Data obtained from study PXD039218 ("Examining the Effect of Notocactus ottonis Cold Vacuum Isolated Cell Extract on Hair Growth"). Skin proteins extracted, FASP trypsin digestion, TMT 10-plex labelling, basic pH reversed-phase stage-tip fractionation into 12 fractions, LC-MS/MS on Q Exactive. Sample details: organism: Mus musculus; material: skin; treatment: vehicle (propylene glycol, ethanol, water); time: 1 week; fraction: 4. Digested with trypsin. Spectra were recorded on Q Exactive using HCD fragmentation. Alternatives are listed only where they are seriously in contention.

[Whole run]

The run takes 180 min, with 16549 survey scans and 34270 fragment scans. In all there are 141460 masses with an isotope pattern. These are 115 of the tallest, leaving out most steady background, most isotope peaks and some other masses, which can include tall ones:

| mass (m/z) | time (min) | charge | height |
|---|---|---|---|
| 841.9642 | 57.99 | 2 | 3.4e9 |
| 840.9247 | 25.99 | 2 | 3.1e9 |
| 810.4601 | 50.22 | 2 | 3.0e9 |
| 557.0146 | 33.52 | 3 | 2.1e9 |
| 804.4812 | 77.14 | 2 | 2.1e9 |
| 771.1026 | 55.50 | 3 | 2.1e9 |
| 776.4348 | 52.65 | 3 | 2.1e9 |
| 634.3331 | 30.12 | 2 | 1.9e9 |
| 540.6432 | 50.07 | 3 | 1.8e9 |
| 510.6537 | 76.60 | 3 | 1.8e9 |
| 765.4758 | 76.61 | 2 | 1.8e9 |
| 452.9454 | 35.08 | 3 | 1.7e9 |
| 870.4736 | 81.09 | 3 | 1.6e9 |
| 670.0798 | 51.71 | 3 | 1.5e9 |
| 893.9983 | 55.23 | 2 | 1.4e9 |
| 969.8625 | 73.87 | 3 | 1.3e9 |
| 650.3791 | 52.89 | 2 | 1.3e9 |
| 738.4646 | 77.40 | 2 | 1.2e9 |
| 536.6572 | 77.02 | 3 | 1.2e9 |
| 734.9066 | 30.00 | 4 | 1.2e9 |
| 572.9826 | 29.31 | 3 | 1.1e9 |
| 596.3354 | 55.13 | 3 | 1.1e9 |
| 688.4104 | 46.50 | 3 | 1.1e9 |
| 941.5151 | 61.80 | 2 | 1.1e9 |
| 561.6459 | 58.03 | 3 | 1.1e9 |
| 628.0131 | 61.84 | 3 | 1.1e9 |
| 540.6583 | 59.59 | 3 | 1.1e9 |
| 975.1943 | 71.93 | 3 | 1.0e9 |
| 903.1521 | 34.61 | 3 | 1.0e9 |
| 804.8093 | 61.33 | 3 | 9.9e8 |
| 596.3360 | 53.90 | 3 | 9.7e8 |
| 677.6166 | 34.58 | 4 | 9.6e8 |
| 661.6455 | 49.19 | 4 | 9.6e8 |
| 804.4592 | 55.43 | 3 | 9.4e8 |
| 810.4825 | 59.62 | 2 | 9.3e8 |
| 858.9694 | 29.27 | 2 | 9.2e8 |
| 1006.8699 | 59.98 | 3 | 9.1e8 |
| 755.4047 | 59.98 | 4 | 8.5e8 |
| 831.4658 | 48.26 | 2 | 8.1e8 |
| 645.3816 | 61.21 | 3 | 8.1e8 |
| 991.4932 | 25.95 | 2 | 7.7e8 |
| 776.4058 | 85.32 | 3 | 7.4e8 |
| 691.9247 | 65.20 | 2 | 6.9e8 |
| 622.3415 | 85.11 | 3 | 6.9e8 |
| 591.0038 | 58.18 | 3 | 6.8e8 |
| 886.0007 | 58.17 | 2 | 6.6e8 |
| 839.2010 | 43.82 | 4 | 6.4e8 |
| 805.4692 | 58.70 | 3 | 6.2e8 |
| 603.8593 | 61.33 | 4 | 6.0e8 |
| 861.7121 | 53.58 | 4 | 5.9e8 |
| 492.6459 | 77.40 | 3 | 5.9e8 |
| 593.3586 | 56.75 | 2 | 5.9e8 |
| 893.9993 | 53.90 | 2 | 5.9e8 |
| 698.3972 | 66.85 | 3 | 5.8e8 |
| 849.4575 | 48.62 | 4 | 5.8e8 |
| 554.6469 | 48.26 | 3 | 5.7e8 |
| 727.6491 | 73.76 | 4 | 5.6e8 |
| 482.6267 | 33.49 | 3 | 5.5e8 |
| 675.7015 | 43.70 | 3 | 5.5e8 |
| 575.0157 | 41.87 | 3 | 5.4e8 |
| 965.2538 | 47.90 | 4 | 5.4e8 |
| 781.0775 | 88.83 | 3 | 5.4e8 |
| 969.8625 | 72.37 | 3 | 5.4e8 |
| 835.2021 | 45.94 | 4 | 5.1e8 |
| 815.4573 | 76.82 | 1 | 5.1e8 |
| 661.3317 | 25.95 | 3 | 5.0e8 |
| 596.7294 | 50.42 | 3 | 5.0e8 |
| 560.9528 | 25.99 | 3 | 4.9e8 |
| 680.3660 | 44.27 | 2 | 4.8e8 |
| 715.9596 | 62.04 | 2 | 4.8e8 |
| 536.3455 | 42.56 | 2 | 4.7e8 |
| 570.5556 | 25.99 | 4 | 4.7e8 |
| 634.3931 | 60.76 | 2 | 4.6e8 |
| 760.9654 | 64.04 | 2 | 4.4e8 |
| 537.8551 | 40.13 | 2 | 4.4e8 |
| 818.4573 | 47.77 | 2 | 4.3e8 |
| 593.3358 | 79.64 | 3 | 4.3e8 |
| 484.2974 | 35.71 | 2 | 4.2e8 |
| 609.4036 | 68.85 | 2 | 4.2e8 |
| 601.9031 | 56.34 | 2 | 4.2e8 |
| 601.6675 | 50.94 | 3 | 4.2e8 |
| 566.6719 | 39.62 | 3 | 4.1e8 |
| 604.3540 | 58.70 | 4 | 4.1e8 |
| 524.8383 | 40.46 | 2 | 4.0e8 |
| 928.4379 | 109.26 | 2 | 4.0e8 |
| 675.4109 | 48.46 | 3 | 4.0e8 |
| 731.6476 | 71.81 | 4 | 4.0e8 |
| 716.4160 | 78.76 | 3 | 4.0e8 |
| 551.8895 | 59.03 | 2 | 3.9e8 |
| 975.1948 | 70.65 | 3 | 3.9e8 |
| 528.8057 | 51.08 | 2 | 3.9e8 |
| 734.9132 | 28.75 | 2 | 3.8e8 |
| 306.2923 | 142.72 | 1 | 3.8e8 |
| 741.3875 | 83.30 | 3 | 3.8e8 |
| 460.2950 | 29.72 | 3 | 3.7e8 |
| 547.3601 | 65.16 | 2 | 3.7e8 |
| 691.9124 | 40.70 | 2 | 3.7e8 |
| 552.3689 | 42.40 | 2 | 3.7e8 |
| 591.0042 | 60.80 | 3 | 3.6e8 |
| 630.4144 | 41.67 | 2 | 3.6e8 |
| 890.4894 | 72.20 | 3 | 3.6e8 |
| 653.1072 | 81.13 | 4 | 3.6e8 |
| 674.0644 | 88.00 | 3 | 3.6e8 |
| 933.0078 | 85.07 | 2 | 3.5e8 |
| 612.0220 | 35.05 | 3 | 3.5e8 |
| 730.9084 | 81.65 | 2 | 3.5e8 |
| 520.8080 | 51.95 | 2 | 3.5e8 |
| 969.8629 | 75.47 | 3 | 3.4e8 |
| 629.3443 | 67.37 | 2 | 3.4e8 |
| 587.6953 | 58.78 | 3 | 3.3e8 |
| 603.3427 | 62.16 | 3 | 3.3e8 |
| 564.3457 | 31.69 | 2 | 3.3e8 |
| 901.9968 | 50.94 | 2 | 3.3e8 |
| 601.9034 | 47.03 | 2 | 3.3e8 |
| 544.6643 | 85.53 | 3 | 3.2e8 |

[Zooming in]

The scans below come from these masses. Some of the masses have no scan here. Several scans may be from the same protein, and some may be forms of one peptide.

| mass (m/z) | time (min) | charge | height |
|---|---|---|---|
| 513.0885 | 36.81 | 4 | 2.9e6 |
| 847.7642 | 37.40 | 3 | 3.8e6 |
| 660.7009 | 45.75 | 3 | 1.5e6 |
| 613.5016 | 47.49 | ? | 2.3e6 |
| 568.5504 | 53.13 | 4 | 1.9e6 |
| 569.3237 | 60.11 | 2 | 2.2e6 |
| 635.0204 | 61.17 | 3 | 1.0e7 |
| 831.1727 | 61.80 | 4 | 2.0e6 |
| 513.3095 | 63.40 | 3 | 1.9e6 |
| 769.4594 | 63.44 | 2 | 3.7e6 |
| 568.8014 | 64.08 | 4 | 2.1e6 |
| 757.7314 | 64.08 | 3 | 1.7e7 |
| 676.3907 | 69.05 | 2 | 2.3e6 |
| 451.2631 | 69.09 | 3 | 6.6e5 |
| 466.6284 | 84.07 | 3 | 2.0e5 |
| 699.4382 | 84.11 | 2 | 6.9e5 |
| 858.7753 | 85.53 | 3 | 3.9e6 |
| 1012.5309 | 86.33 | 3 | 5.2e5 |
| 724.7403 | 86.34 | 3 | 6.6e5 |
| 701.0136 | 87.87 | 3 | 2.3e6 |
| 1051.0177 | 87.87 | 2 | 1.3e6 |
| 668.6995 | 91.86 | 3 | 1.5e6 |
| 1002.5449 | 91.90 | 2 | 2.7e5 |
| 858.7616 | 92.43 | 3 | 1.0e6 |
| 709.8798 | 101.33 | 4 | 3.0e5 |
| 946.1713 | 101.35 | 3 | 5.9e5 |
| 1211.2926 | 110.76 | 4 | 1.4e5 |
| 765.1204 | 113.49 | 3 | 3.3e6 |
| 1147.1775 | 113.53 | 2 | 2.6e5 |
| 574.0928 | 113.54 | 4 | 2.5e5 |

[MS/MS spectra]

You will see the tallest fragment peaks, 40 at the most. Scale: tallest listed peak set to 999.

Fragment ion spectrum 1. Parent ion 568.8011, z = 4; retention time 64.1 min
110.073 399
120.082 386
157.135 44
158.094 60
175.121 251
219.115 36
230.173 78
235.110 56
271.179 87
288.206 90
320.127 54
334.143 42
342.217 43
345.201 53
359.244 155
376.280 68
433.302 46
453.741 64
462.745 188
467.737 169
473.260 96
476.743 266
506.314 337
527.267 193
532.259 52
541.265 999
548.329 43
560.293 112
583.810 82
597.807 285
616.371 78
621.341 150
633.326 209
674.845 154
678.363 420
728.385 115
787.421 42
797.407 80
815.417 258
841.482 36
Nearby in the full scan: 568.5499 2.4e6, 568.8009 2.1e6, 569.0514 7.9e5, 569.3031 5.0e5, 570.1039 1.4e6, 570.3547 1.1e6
What each peak is: 110.073 imm(H) | 120.082 imm(F) | 158.094 y1-17 | 175.121 y1 | 219.115 int. FA | 230.173 intact tag | 271.179 y2-17 | 288.206 y2 | 320.127 int. GDF | 334.143 int. DFA | 342.217 y3-17 | 345.201 b1 | 359.244 y3 | 467.737 b7-18^2 | 473.260 b2 | 476.743 b7^2 | 506.314 y4 | 532.259 b8-18^2 | 541.265 b8^2 | 560.293 b3 | 597.807 b9^2 | 621.341 y5 | 633.326 b10^2 | 674.845 b11-18^2 | 678.363 y6 | 728.385 b5 | 787.421 a6 | 797.407 b13^2 | 815.417 b6
Potential peptides:
  [+229.1629]-DQSPASHEIATNLGDFALR at M+1, 50%
  [+229.1629]-DQSPASHEIATNLGDFAIR at M+1, 50%

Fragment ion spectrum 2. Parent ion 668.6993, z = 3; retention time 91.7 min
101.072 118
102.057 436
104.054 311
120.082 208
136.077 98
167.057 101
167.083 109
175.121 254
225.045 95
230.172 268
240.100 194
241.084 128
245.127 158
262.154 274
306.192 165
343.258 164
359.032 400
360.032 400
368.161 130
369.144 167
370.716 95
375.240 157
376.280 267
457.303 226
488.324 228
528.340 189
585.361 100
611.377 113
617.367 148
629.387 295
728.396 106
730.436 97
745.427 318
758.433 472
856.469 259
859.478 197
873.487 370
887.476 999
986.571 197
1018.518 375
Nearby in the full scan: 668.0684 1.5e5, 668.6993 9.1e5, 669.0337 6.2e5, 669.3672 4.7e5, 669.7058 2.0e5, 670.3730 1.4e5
What each peak is: 101.072 imm(Q) | 102.057 imm(E) | 104.054 imm(M) | 175.121 y1 | 230.172 intact tag | 245.127 y2-17 | 262.154 y2 | 343.258 b1 | 375.240 y3 | 457.303 b2 | 488.324 y4 | 528.340 b3 | 611.377 b4-18 | 617.367 y5 | 629.387 b4 | 728.396 y6-17 | 730.436 a5 | 745.427 y6 | 758.433 b5 | 856.469 y7-17 | 859.478 a6 | 873.487 y7 | 887.476 b6 | 986.571 y8 | 1018.518 b7
Potential peptides:
  [+229.1629]-LNATEEMLQQELLSR, 99%

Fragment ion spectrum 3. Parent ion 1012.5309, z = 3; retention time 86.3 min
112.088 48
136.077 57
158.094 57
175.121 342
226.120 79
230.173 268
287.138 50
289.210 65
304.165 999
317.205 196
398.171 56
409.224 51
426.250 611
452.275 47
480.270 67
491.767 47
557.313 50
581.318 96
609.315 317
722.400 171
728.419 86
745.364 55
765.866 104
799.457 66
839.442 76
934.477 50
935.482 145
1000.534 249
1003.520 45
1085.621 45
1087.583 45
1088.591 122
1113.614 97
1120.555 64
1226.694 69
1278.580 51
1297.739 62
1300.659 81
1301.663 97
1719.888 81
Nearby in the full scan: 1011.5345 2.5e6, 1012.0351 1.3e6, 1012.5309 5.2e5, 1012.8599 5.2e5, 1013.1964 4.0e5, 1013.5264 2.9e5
What each peak is: 112.088 imm(R-17) | 158.094 y1-17 | 175.121 y1 | 226.120 int. PAG | 230.173 intact tag | 398.171 int. QDPG | 409.224 y4-17 | 426.250 y4 | 728.419 b4 | 799.457 b5 | 839.442 y8 | 1000.534 b8 | 1085.621 a9 | 1113.614 b9 | 1226.694 b10 | 1297.739 b11
Potential peptides:
  [+229.1629]-LQQEAGSGILAPAGMGLEEDGLQDPGPR, 90%

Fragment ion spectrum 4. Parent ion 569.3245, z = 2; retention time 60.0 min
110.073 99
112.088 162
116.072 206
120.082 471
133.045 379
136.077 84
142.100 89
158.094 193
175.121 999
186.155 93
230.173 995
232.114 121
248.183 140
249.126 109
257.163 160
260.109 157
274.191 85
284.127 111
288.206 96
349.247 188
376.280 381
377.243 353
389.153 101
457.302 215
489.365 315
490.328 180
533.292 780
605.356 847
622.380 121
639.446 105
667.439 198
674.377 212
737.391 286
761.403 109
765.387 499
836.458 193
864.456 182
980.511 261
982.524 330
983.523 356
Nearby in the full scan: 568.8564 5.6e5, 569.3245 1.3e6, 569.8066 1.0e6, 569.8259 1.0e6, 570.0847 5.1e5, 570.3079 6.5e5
What each peak is: 112.088 imm(R-17) | 120.082 imm(F) | 133.045 imm(C(cam)) | 158.094 y1-17 | 175.121 y1 | 230.173 intact tag | 232.114 int. C[+57.0215]V-28 | 257.163 y2-17 | 260.109 int. C[+57.0215]V | 274.191 y2 | 349.247 a1 | 377.243 b1 | 389.153 int. LDC[+57.0215] | 490.328 b2 | 533.292 y4 | 605.356 b3 | 737.391 a4 | 761.403 y6 | 765.387 b4 | 836.458 a5 | 864.456 b5
Potential peptides:
  [+229.1629]-FLDC[+57.0215]VVR, 99%

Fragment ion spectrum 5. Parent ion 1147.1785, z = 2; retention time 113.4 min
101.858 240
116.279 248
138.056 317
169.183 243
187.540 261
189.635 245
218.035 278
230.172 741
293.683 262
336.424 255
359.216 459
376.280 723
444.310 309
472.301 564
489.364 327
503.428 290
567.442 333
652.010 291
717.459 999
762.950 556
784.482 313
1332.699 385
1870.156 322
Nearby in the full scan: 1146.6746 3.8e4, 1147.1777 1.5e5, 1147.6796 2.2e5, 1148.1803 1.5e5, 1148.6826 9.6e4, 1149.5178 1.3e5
What each peak is: 230.172 intact tag | 359.216 b1 | 376.280 y1 | 444.310 a2 | 472.301 b2 | 489.364 y2 | 717.459 y4 | 784.482 b5
Potential peptides:
  [+229.1629]-ELLAQFSSGSLTLPMLK[+229.1629], 90%

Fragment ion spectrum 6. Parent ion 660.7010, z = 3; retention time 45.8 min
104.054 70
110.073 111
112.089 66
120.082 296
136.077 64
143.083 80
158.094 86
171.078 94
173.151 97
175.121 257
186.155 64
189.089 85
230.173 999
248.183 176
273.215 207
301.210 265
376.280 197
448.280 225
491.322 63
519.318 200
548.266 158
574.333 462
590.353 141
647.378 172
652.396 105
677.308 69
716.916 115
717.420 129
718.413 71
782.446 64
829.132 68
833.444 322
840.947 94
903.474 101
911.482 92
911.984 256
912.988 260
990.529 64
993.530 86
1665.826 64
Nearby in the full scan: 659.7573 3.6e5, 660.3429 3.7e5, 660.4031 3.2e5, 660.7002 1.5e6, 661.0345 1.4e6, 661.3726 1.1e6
What each peak is: 104.054 imm(M) | 112.089 imm(R-17) | 120.082 imm(F) | 143.083 int. AA | 158.094 y1-17 | 175.121 y1 | 230.173 intact tag | 273.215 a1 | 301.210 b1 | 448.280 b2 | 491.322 a3 | 519.318 b3 | 548.266 y4 | 574.333 y7^2 | 590.353 b4 | 647.378 b5 | 652.396 b9^2 | 677.308 y5 | 716.916 b10^2 | 717.420 b10^2 iso1 | 718.413 b6 | 782.446 b11^2 | 833.444 b7
Potential peptides:
  [+229.1629]-AFAAGADIK[+229.1629]EMQNR, 99%

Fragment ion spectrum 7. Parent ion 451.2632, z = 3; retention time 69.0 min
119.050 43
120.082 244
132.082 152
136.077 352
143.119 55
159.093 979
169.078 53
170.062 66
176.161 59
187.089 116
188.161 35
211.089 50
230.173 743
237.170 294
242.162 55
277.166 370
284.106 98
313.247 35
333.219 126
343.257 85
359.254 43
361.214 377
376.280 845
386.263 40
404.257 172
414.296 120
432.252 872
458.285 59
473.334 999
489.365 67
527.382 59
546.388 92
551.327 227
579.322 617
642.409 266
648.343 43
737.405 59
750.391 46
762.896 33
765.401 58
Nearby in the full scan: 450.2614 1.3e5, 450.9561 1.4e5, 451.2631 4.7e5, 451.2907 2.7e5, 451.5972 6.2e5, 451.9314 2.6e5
What each peak is: 120.082 imm(F) | 159.093 imm(W) | 230.173 intact tag | 237.170 y2^2 | 333.219 a1 | 359.254 y1-17 | 361.214 b1 | 376.280 y1 | 404.257 a2 | 432.252 b2 | 473.334 y2 | 551.327 a3 | 579.322 b3 | 737.405 a4 | 765.401 b4
Potential peptides:
  [+229.1629]-MAFWNPK[+229.1629], 99%

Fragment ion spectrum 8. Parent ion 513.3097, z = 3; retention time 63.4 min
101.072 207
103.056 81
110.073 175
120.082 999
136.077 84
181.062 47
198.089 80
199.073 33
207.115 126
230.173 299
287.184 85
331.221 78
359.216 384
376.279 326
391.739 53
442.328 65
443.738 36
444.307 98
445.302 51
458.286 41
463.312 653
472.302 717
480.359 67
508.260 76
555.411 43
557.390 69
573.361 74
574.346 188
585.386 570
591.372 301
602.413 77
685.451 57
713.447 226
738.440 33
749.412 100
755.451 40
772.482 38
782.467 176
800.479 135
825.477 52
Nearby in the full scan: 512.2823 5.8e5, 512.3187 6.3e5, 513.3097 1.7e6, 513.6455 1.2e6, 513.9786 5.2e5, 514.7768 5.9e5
What each peak is: 101.072 imm(Q) | 120.082 imm(F) | 230.173 intact tag | 287.184 y3-18^2 | 331.221 a1 | 359.216 b1 | 376.279 y1 | 444.307 a2 | 445.302 y2-18 | 463.312 y2 | 472.302 b2 | 557.390 a3 | 573.361 y3-18 | 574.346 y3-17 | 585.386 b3 | 591.372 y3 | 685.451 a4 | 713.447 b4 | 738.440 y4 | 772.482 a5 | 782.467 b5-18 | 800.479 b5 | 825.477 y5
Potential peptides:
  [+229.1629]-ELLQSFQSK[+229.1629], 99%

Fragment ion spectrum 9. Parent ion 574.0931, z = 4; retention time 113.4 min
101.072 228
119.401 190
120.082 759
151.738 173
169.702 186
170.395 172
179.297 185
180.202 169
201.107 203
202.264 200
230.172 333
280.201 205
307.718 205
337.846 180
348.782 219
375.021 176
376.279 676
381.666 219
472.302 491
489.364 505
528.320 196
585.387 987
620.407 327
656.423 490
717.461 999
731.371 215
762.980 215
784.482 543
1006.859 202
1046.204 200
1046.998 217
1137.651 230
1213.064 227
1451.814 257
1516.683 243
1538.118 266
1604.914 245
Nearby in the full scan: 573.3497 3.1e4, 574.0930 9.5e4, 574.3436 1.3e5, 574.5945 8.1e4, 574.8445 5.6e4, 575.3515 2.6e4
The same neutral mass as scan 5, in a different charge state and at about the same time. Shared peaks include scan 5's b2, b5, y1, y2 and y4.
What each peak is: 101.072 imm(Q) | 120.082 imm(F) | 230.172 intact tag | 376.279 y1 | 472.302 b2 | 489.364 y2 | 585.387 b3 | 620.407 y3 | 656.423 b4 | 717.461 y4 | 784.482 b5
Potential peptides:
  [+229.1629]-ELLAQFSSGSLTLPMLK[+229.1629], 99%

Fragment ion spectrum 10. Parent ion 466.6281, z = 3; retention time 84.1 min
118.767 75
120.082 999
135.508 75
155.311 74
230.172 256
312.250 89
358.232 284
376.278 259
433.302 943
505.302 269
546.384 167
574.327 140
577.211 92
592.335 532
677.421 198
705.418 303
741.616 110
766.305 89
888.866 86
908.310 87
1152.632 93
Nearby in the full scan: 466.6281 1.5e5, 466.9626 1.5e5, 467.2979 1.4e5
What each peak is: 120.082 imm(F) | 230.172 intact tag | 358.232 b1 | 376.278 y1 | 433.302 y2 | 505.302 b2 | 546.384 y3 | 574.327 b3-18 | 592.335 b3 | 677.421 a4 | 705.418 b4
Potential peptides:
  [+229.1629]-QFSLFLGK[+229.1629], 99%

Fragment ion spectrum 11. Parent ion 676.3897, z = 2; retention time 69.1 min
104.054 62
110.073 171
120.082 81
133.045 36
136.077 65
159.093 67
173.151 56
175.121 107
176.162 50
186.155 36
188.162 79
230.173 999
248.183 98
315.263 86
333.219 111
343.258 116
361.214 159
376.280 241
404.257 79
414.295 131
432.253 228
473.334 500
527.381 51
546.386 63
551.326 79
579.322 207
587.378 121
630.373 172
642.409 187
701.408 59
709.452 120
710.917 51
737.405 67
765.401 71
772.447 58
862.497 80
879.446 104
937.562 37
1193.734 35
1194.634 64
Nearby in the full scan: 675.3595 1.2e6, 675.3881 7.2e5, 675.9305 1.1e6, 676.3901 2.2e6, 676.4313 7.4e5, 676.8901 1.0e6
Same neutral mass as scan 7, at another charge and at about the same time. Recurring here: scan 7's b1, b2, b3, b4, y1 and y2.
What each peak is: 104.054 imm(M) | 120.082 imm(F) | 159.093 imm(W) | 230.173 intact tag | 333.219 a1 | 361.214 b1 | 376.280 y1 | 404.257 a2 | 432.253 b2 | 473.334 y2 | 551.326 a3 | 579.322 b3 | 587.378 y3 | 737.405 a4 | 765.401 b4 | 879.446 b5
Potential peptides:
  [+229.1629]-MAFWNPK[+229.1629], 99%

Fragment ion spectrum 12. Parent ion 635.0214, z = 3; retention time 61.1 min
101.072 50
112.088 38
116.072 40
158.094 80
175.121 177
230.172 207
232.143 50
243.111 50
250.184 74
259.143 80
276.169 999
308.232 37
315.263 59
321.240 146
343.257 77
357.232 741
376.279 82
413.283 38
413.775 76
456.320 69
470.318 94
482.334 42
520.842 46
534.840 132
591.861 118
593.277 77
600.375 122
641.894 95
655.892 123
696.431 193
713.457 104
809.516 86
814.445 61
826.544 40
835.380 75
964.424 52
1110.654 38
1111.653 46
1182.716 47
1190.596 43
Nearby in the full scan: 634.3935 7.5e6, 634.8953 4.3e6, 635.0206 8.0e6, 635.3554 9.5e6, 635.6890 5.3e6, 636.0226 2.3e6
What each peak is: 101.072 imm(Q) | 112.088 imm(R-17) | 158.094 y1-17 | 175.121 y1 | 230.172 intact tag | 243.111 int. NQ | 250.184 b2^2 | 259.143 y2-17 | 276.169 y2 | 315.263 a1 | 343.257 b1 | 357.232 b4^2 | 413.775 b5^2 | 470.318 b6^2 | 482.334 b2-17 | 534.840 b7^2 | 591.861 b8^2 | 593.277 y5 | 655.892 b9^2 | 696.431 b4-17 | 713.457 b4 | 809.516 b5-17 | 814.445 b12^2 | 826.544 b5 | 835.380 y7 | 964.424 y8 | 1182.716 b8 | 1190.596 y10
Potential peptides:
  [+229.1629]-IRVDILENQAMDTR, 99%

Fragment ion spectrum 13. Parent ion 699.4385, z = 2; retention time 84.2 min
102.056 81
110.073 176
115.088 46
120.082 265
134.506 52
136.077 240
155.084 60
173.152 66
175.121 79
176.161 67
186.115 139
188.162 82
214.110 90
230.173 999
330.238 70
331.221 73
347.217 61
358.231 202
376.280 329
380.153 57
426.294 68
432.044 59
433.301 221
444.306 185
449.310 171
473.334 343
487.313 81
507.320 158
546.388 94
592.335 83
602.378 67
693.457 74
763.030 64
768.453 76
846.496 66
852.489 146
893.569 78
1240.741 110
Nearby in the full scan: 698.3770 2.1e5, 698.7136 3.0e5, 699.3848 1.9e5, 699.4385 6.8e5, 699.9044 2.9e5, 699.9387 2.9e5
The same neutral mass as scan 10, in a different charge state and at about the same time. Shared peaks include scan 10's b1, b3, y1, y2 and y3.
What each peak is: 120.082 imm(F) | 230.173 intact tag | 330.238 a1 | 358.231 b1 | 376.280 y1 | 433.301 y2 | 546.388 y3 | 592.335 b3 | 693.457 y4 | 852.489 b5 | 893.569 y6
Potential peptides:
  [+229.1629]-QFSLFLGK[+229.1629], 99%

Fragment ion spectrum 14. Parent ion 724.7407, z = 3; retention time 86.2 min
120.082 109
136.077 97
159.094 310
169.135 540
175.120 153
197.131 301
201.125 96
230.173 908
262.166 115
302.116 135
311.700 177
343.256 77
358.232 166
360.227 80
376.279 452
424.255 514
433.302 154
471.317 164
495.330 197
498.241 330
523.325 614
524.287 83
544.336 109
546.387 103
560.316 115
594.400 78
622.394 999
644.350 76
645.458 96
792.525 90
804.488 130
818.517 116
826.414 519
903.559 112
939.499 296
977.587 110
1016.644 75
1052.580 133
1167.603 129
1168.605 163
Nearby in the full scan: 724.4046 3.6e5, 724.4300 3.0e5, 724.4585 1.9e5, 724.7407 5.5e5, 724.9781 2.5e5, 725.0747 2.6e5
What each peak is: 136.077 imm(Y) | 159.094 imm(W) | 169.135 int. VP-28 | 175.120 y1 | 197.131 int. VP | 230.173 intact tag | 262.166 b3^2 | 302.116 int. WD | 311.700 b4^2 | 360.227 b5^2 | 424.255 b2 | 495.330 a3 | 498.241 int. PVWD | 523.325 b3 | 524.287 y4 | 560.316 b8^2 | 594.400 a4 | 622.394 b4 | 818.517 b6 | 826.414 y7 | 939.499 y8 | 1052.580 y9 | 1167.603 y10 | 1168.605 y10 iso1
Potential peptides:
  [+229.1629]-GHVVPVWDILTSNYVSR at M+1, 99%

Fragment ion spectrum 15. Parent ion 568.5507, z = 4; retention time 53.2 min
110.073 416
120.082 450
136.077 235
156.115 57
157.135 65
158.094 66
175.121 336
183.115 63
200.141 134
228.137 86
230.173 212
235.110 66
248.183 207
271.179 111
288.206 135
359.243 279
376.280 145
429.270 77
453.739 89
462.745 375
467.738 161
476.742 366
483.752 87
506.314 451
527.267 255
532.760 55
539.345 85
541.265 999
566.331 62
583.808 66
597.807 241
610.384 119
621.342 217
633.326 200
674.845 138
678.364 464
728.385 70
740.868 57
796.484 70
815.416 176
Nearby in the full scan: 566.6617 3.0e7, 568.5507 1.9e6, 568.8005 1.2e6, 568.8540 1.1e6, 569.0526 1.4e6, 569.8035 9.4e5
What each peak is: 110.073 imm(H) | 120.082 imm(F) | 158.094 y1-17 | 175.121 y1 | 200.141 int. NL-28 | 228.137 int. NL | 230.173 intact tag | 271.179 y2-17 | 288.206 y2 | 359.243 y3 | 467.738 b7-18^2 | 476.742 b7^2 | 506.314 y4 | 541.265 b8^2 | 597.807 b9^2 | 621.342 y5 | 633.326 b10^2 | 674.845 b11-18^2 | 678.364 y6 | 728.385 b5 | 740.868 b12^2 | 815.416 b6
Potential peptides:
  [+229.1629]-DQSPASHEIATNLGDFALR, 50%
  [+229.1629]-DQSPASHEIATNLGDFAIR, 50%

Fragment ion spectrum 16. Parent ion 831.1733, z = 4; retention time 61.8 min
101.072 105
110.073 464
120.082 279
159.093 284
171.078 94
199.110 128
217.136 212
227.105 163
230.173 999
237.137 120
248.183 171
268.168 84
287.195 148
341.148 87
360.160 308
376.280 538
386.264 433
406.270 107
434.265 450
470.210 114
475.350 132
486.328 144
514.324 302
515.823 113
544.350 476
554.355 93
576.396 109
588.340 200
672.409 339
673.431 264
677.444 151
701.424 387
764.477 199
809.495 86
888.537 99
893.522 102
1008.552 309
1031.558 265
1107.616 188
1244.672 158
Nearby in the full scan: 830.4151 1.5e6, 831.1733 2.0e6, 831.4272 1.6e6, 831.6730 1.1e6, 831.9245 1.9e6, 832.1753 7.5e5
What each peak is: 101.072 imm(Q) | 110.073 imm(H) | 120.082 imm(F) | 159.093 imm(W) | 199.110 int. PE-28 | 227.105 int. PE | 230.173 intact tag | 237.137 int. HV | 341.148 int. PEN | 360.160 int. PFD | 376.280 y1 | 475.350 y2 | 486.328 int. K[+229.1629]Q | 544.350 b2 | 576.396 y3 | 672.409 b3 | 677.444 y4 | 764.477 y5 | 893.522 y6 | 1008.552 y7 | 1031.558 b6 | 1107.616 y8 | 1244.672 y9
Potential peptides:
  WK[+229.1629]QPFDPENTEEAEFHVDESTTVK[+229.1629], 99%

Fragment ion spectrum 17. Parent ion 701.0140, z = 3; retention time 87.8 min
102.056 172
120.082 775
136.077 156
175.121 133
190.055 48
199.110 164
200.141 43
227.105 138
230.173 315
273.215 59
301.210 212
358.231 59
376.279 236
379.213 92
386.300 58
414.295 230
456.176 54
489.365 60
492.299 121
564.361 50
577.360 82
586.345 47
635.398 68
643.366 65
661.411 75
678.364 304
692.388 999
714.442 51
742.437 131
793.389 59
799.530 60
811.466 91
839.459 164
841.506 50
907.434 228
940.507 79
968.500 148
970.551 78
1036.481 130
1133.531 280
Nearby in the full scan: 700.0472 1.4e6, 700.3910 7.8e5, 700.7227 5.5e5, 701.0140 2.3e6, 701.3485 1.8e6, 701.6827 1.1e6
What each peak is: 102.056 imm(E) | 120.082 imm(F) | 136.077 imm(Y) | 175.121 y1 | 199.110 int. EP-28 | 227.105 int. EP | 230.173 intact tag | 273.215 a1 | 301.210 b1 | 379.213 y3 | 386.300 a2 | 414.295 b2 | 456.176 int. PEND | 492.299 y4 | 577.360 b3 | 678.364 y6 | 692.388 b4 | 793.389 y7 | 811.466 a5 | 839.459 b5 | 907.434 y8 | 940.507 a6 | 968.500 b6 | 1036.481 y9 | 1133.531 y10
Potential peptides:
  [+229.1629]-ALYDFEPENDGELGFR, 99%

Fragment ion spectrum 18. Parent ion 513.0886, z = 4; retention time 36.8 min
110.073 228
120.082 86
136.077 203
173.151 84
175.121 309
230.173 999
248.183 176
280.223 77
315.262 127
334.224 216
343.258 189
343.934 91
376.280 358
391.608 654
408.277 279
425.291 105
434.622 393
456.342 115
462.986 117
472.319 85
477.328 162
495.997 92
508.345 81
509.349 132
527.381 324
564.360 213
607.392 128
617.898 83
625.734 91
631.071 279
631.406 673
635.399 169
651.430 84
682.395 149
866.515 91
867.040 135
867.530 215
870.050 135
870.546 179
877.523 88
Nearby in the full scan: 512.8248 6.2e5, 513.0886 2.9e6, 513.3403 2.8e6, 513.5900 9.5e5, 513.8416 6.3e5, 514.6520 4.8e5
What each peak is: 230.173 intact tag | 376.280 y1 | 391.608 b4^3 | 434.622 b5^3 | 472.319 b6^3 | 477.328 y2 | 495.997 b7^3 | 564.360 y3 | 635.399 y4 | 651.430 b5^2 | 877.523 y6
Potential peptides:
  [+229.1629]-K[+229.1629]LK[+229.1629]DELASTK[+229.1629], 98%

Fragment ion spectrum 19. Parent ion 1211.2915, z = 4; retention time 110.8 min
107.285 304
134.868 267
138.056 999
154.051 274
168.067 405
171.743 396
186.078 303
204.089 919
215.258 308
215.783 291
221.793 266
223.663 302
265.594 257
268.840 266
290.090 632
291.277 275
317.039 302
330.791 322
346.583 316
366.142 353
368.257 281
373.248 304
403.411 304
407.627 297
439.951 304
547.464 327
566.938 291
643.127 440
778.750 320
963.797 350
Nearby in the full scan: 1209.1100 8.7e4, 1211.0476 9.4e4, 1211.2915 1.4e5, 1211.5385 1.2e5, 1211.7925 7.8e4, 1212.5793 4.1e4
What each peak is: -
Potential peptides: unidentified

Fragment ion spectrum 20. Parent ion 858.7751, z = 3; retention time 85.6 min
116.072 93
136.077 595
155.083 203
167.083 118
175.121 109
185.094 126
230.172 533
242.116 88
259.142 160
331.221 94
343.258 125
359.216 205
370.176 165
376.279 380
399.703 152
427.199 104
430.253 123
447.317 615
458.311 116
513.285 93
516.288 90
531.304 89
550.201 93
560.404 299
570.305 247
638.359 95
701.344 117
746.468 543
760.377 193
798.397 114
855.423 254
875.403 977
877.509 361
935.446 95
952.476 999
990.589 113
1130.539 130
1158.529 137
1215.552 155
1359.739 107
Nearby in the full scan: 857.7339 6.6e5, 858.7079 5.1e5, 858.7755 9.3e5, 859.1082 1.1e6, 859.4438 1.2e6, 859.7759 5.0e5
What each peak is: 155.083 int. GP | 167.083 int. PS-18 | 185.094 int. PS | 230.172 intact tag | 242.116 int. GPS | 331.221 a1 | 359.216 b1 | 370.176 int. PSGQ | 376.279 y1 | 430.253 b2 | 447.317 y2 | 513.285 b3-18 | 531.304 b3 | 560.404 y3 | 746.468 y5 | 760.377 b5 | 875.403 b6 | 877.509 y6 | 990.589 y7 | 1130.539 a8 | 1158.529 b8 | 1215.552 b9
Potential peptides:
  [+229.1629]-EATNDDPWGPSGQLMGEIAK[+229.1629], 99%

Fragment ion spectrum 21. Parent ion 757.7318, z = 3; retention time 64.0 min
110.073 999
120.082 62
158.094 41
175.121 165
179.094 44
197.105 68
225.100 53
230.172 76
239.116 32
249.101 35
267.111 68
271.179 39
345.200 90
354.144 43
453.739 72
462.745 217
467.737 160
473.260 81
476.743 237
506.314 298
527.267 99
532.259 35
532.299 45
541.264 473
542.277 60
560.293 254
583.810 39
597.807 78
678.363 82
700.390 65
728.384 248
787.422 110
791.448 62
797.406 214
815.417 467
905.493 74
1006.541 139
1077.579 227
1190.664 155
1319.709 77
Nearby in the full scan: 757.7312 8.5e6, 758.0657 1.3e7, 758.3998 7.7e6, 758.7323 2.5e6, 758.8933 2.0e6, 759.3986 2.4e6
What each peak is: 110.073 imm(H) | 120.082 imm(F) | 158.094 y1-17 | 175.121 y1 | 197.105 int. SH-28 | 225.100 int. SH | 230.172 intact tag | 239.116 int. HE-28 | 249.101 int. HE-18 | 267.111 int. HE | 271.179 y2-17 | 345.200 b1 | 354.144 int. SHE | 467.737 b7-18^2 | 473.260 b2 | 476.743 b7^2 | 506.314 y4 | 532.259 b8-18^2 | 532.299 a3 | 541.264 b8^2 | 542.277 b3-18 | 560.293 b3 | 597.807 b9^2 | 678.363 y6 | 700.390 a5 | 728.384 b5 | 787.422 a6 | 791.448 y7 | 815.417 b6 | 905.493 y8 | 1006.541 y9 | 1077.579 y10 | 1190.664 y11 | 1319.709 y12
Potential peptides:
  [+229.1629]-DQSPASHEIATNLGDFALR, 50%
  [+229.1629]-DQSPASHEIATNLGDFAIR, 50%

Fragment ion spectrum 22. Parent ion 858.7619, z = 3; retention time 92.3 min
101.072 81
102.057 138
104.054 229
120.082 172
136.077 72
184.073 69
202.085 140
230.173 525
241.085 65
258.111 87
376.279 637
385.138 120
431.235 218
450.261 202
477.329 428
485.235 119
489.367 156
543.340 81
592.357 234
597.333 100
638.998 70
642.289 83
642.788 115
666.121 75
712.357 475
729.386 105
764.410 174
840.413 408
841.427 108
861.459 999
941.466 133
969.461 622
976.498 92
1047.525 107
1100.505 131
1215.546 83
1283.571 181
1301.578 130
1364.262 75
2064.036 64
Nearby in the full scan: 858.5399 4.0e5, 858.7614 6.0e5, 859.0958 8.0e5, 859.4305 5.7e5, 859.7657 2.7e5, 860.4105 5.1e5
What each peak is: 101.072 imm(Q) | 102.057 imm(E) | 104.054 imm(M) | 120.082 imm(F) | 136.077 imm(Y) | 184.073 int. NS-18 | 202.085 int. NS | 230.173 intact tag | 258.111 int. QE | 376.279 y1 | 385.138 int. DPGD | 431.235 y6^2 | 450.261 b2 | 477.329 y2 | 592.357 y3 | 597.333 b3 | 712.357 b4 | 729.386 y12-17^2 | 764.410 y5 | 840.413 b5 | 861.459 y6 | 941.466 a6 | 969.461 b6 | 976.498 y7 | 1047.525 y8 | 1100.505 b7 | 1283.571 b9-18 | 1301.578 b9
Potential peptides:
  [+229.1629]-GYFDQEMNSILADPGDDTK[+229.1629], 99%

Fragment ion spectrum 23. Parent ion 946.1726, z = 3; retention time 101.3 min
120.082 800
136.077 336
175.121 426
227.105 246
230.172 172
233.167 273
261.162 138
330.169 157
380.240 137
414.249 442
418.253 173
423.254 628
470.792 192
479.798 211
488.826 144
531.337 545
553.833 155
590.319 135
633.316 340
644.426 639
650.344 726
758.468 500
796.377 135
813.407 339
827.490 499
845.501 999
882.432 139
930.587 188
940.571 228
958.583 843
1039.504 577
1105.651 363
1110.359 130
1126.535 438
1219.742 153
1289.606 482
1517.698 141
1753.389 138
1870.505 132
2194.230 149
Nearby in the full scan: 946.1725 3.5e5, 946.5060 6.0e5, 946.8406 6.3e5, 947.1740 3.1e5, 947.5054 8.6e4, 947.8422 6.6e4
What each peak is: 120.082 imm(F) | 136.077 imm(Y) | 175.121 y1 | 227.105 int. PE | 230.172 intact tag | 233.167 int. LF-28 | 261.162 int. LF | 330.169 int. LTD | 418.253 b2 | 531.337 b3 | 633.316 y6-17 | 644.426 b4 | 650.344 y6 | 758.468 b5 | 796.377 y7-17 | 813.407 y7 | 827.490 b6-18 | 845.501 b6 | 930.587 a7 | 940.571 b7-18 | 958.583 b7 | 1039.504 y9 | 1105.651 b8 | 1126.535 y10 | 1289.606 y11 | 1517.698 y13
Potential peptides:
  [+229.1629]-STLINSLFLTDLYSPEYPGPSHR, 99%

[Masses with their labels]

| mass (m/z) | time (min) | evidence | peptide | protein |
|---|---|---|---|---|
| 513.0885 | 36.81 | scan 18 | [+229.1629]-K[+229.1629]LK[+229.1629]DELASTK[+229.1629] | Bcap31 |
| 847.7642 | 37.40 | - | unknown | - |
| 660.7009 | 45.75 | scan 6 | [+229.1629]-AFAAGADIK[+229.1629]EMQNR | Echs1 |
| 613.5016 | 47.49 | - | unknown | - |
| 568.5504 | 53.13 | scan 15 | [+229.1629]-DQSPASHEIATNLGDFALR (I or L uncertain) | Serpina1d |
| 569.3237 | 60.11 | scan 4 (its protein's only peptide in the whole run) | [+229.1629]-FLDC[+57.0215]VVR | Klhl40 (rests on one peptide) |
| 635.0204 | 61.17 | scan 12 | [+229.1629]-IRVDILENQAMDTR | Gstm2 |
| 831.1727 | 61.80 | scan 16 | WK[+229.1629]QPFDPENTEEAEFHVDESTTVK[+229.1629] | Serpina1d |
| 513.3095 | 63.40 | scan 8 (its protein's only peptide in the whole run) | [+229.1629]-ELLQSFQSK[+229.1629] | Clu (rests on one peptide) |
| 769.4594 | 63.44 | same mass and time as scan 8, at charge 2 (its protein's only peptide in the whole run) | [+229.1629]-ELLQSFQSK[+229.1629] | Clu (rests on one peptide) |
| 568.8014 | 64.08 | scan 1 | [+229.1629]-DQSPASHEIATNLGDFALR at M+1 (I or L uncertain) | Serpina1d |
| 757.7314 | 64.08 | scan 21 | [+229.1629]-DQSPASHEIATNLGDFALR (I or L uncertain) | Serpina1d |
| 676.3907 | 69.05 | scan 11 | [+229.1629]-MAFWNPK[+229.1629] | Gstm2 |
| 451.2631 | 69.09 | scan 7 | [+229.1629]-MAFWNPK[+229.1629] | Gstm2 |
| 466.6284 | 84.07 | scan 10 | [+229.1629]-QFSLFLGK[+229.1629] | Gstm5 |
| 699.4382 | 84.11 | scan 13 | [+229.1629]-QFSLFLGK[+229.1629] | Gstm5 |
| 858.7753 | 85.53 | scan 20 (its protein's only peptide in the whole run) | [+229.1629]-EATNDDPWGPSGQLMGEIAK[+229.1629] | Clint1 (rests on one peptide) |
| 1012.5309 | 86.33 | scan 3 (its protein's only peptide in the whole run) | [+229.1629]-LQQEAGSGILAPAGMGLEEDGLQDPGPR | Rab11fip5 (rests on one peptide) |
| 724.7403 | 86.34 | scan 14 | [+229.1629]-GHVVPVWDILTSNYVSR at M+1 | Eppk1 |
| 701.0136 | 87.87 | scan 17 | [+229.1629]-ALYDFEPENDGELGFR | Sh3gl1 |
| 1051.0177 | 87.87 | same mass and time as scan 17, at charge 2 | [+229.1629]-ALYDFEPENDGELGFR | Sh3gl1 |
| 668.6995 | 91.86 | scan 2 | [+229.1629]-LNATEEMLQQELLSR | Ppfibp1 |
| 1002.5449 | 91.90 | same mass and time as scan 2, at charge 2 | [+229.1629]-LNATEEMLQQELLSR | Ppfibp1 |
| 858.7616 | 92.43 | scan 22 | [+229.1629]-GYFDQEMNSILADPGDDTK[+229.1629] | Eppk1 |
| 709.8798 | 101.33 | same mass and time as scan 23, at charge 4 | [+229.1629]-STLINSLFLTDLYSPEYPGPSHR | Septin7 |
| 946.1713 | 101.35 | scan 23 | [+229.1629]-STLINSLFLTDLYSPEYPGPSHR | Septin7 |
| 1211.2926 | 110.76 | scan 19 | unknown | - |
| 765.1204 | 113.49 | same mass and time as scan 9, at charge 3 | [+229.1629]-ELLAQFSSGSLTLPMLK[+229.1629] | Eppk1 |
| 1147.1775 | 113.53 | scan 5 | [+229.1629]-ELLAQFSSGSLTLPMLK[+229.1629] | Eppk1 |
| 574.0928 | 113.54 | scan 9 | [+229.1629]-ELLAQFSSGSLTLPMLK[+229.1629] | Eppk1 |

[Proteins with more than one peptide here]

- Scans 1, 15, 16 and 21: 2 peptides of Alpha-1-antitrypsin 1-4 (Serpina1d, Q00897, Mus musculus). These scans cover residues 36-54 and 212-235 of its 413 residues.
- Scans 5, 9, 14 and 22: 3 peptides of Epiplakin (Eppk1, Q8R0W0, Mus musculus). These scans cover residues 2552-2568, 6136-6152 and 6494-6512 of its 6548 residues.
- Scans 7, 11 and 12: 2 peptides of Glutathione S-transferase Mu 2 (Gstm2, P15626, Mus musculus). These scans cover residues 95-108 and 212-218 of its 218 residues.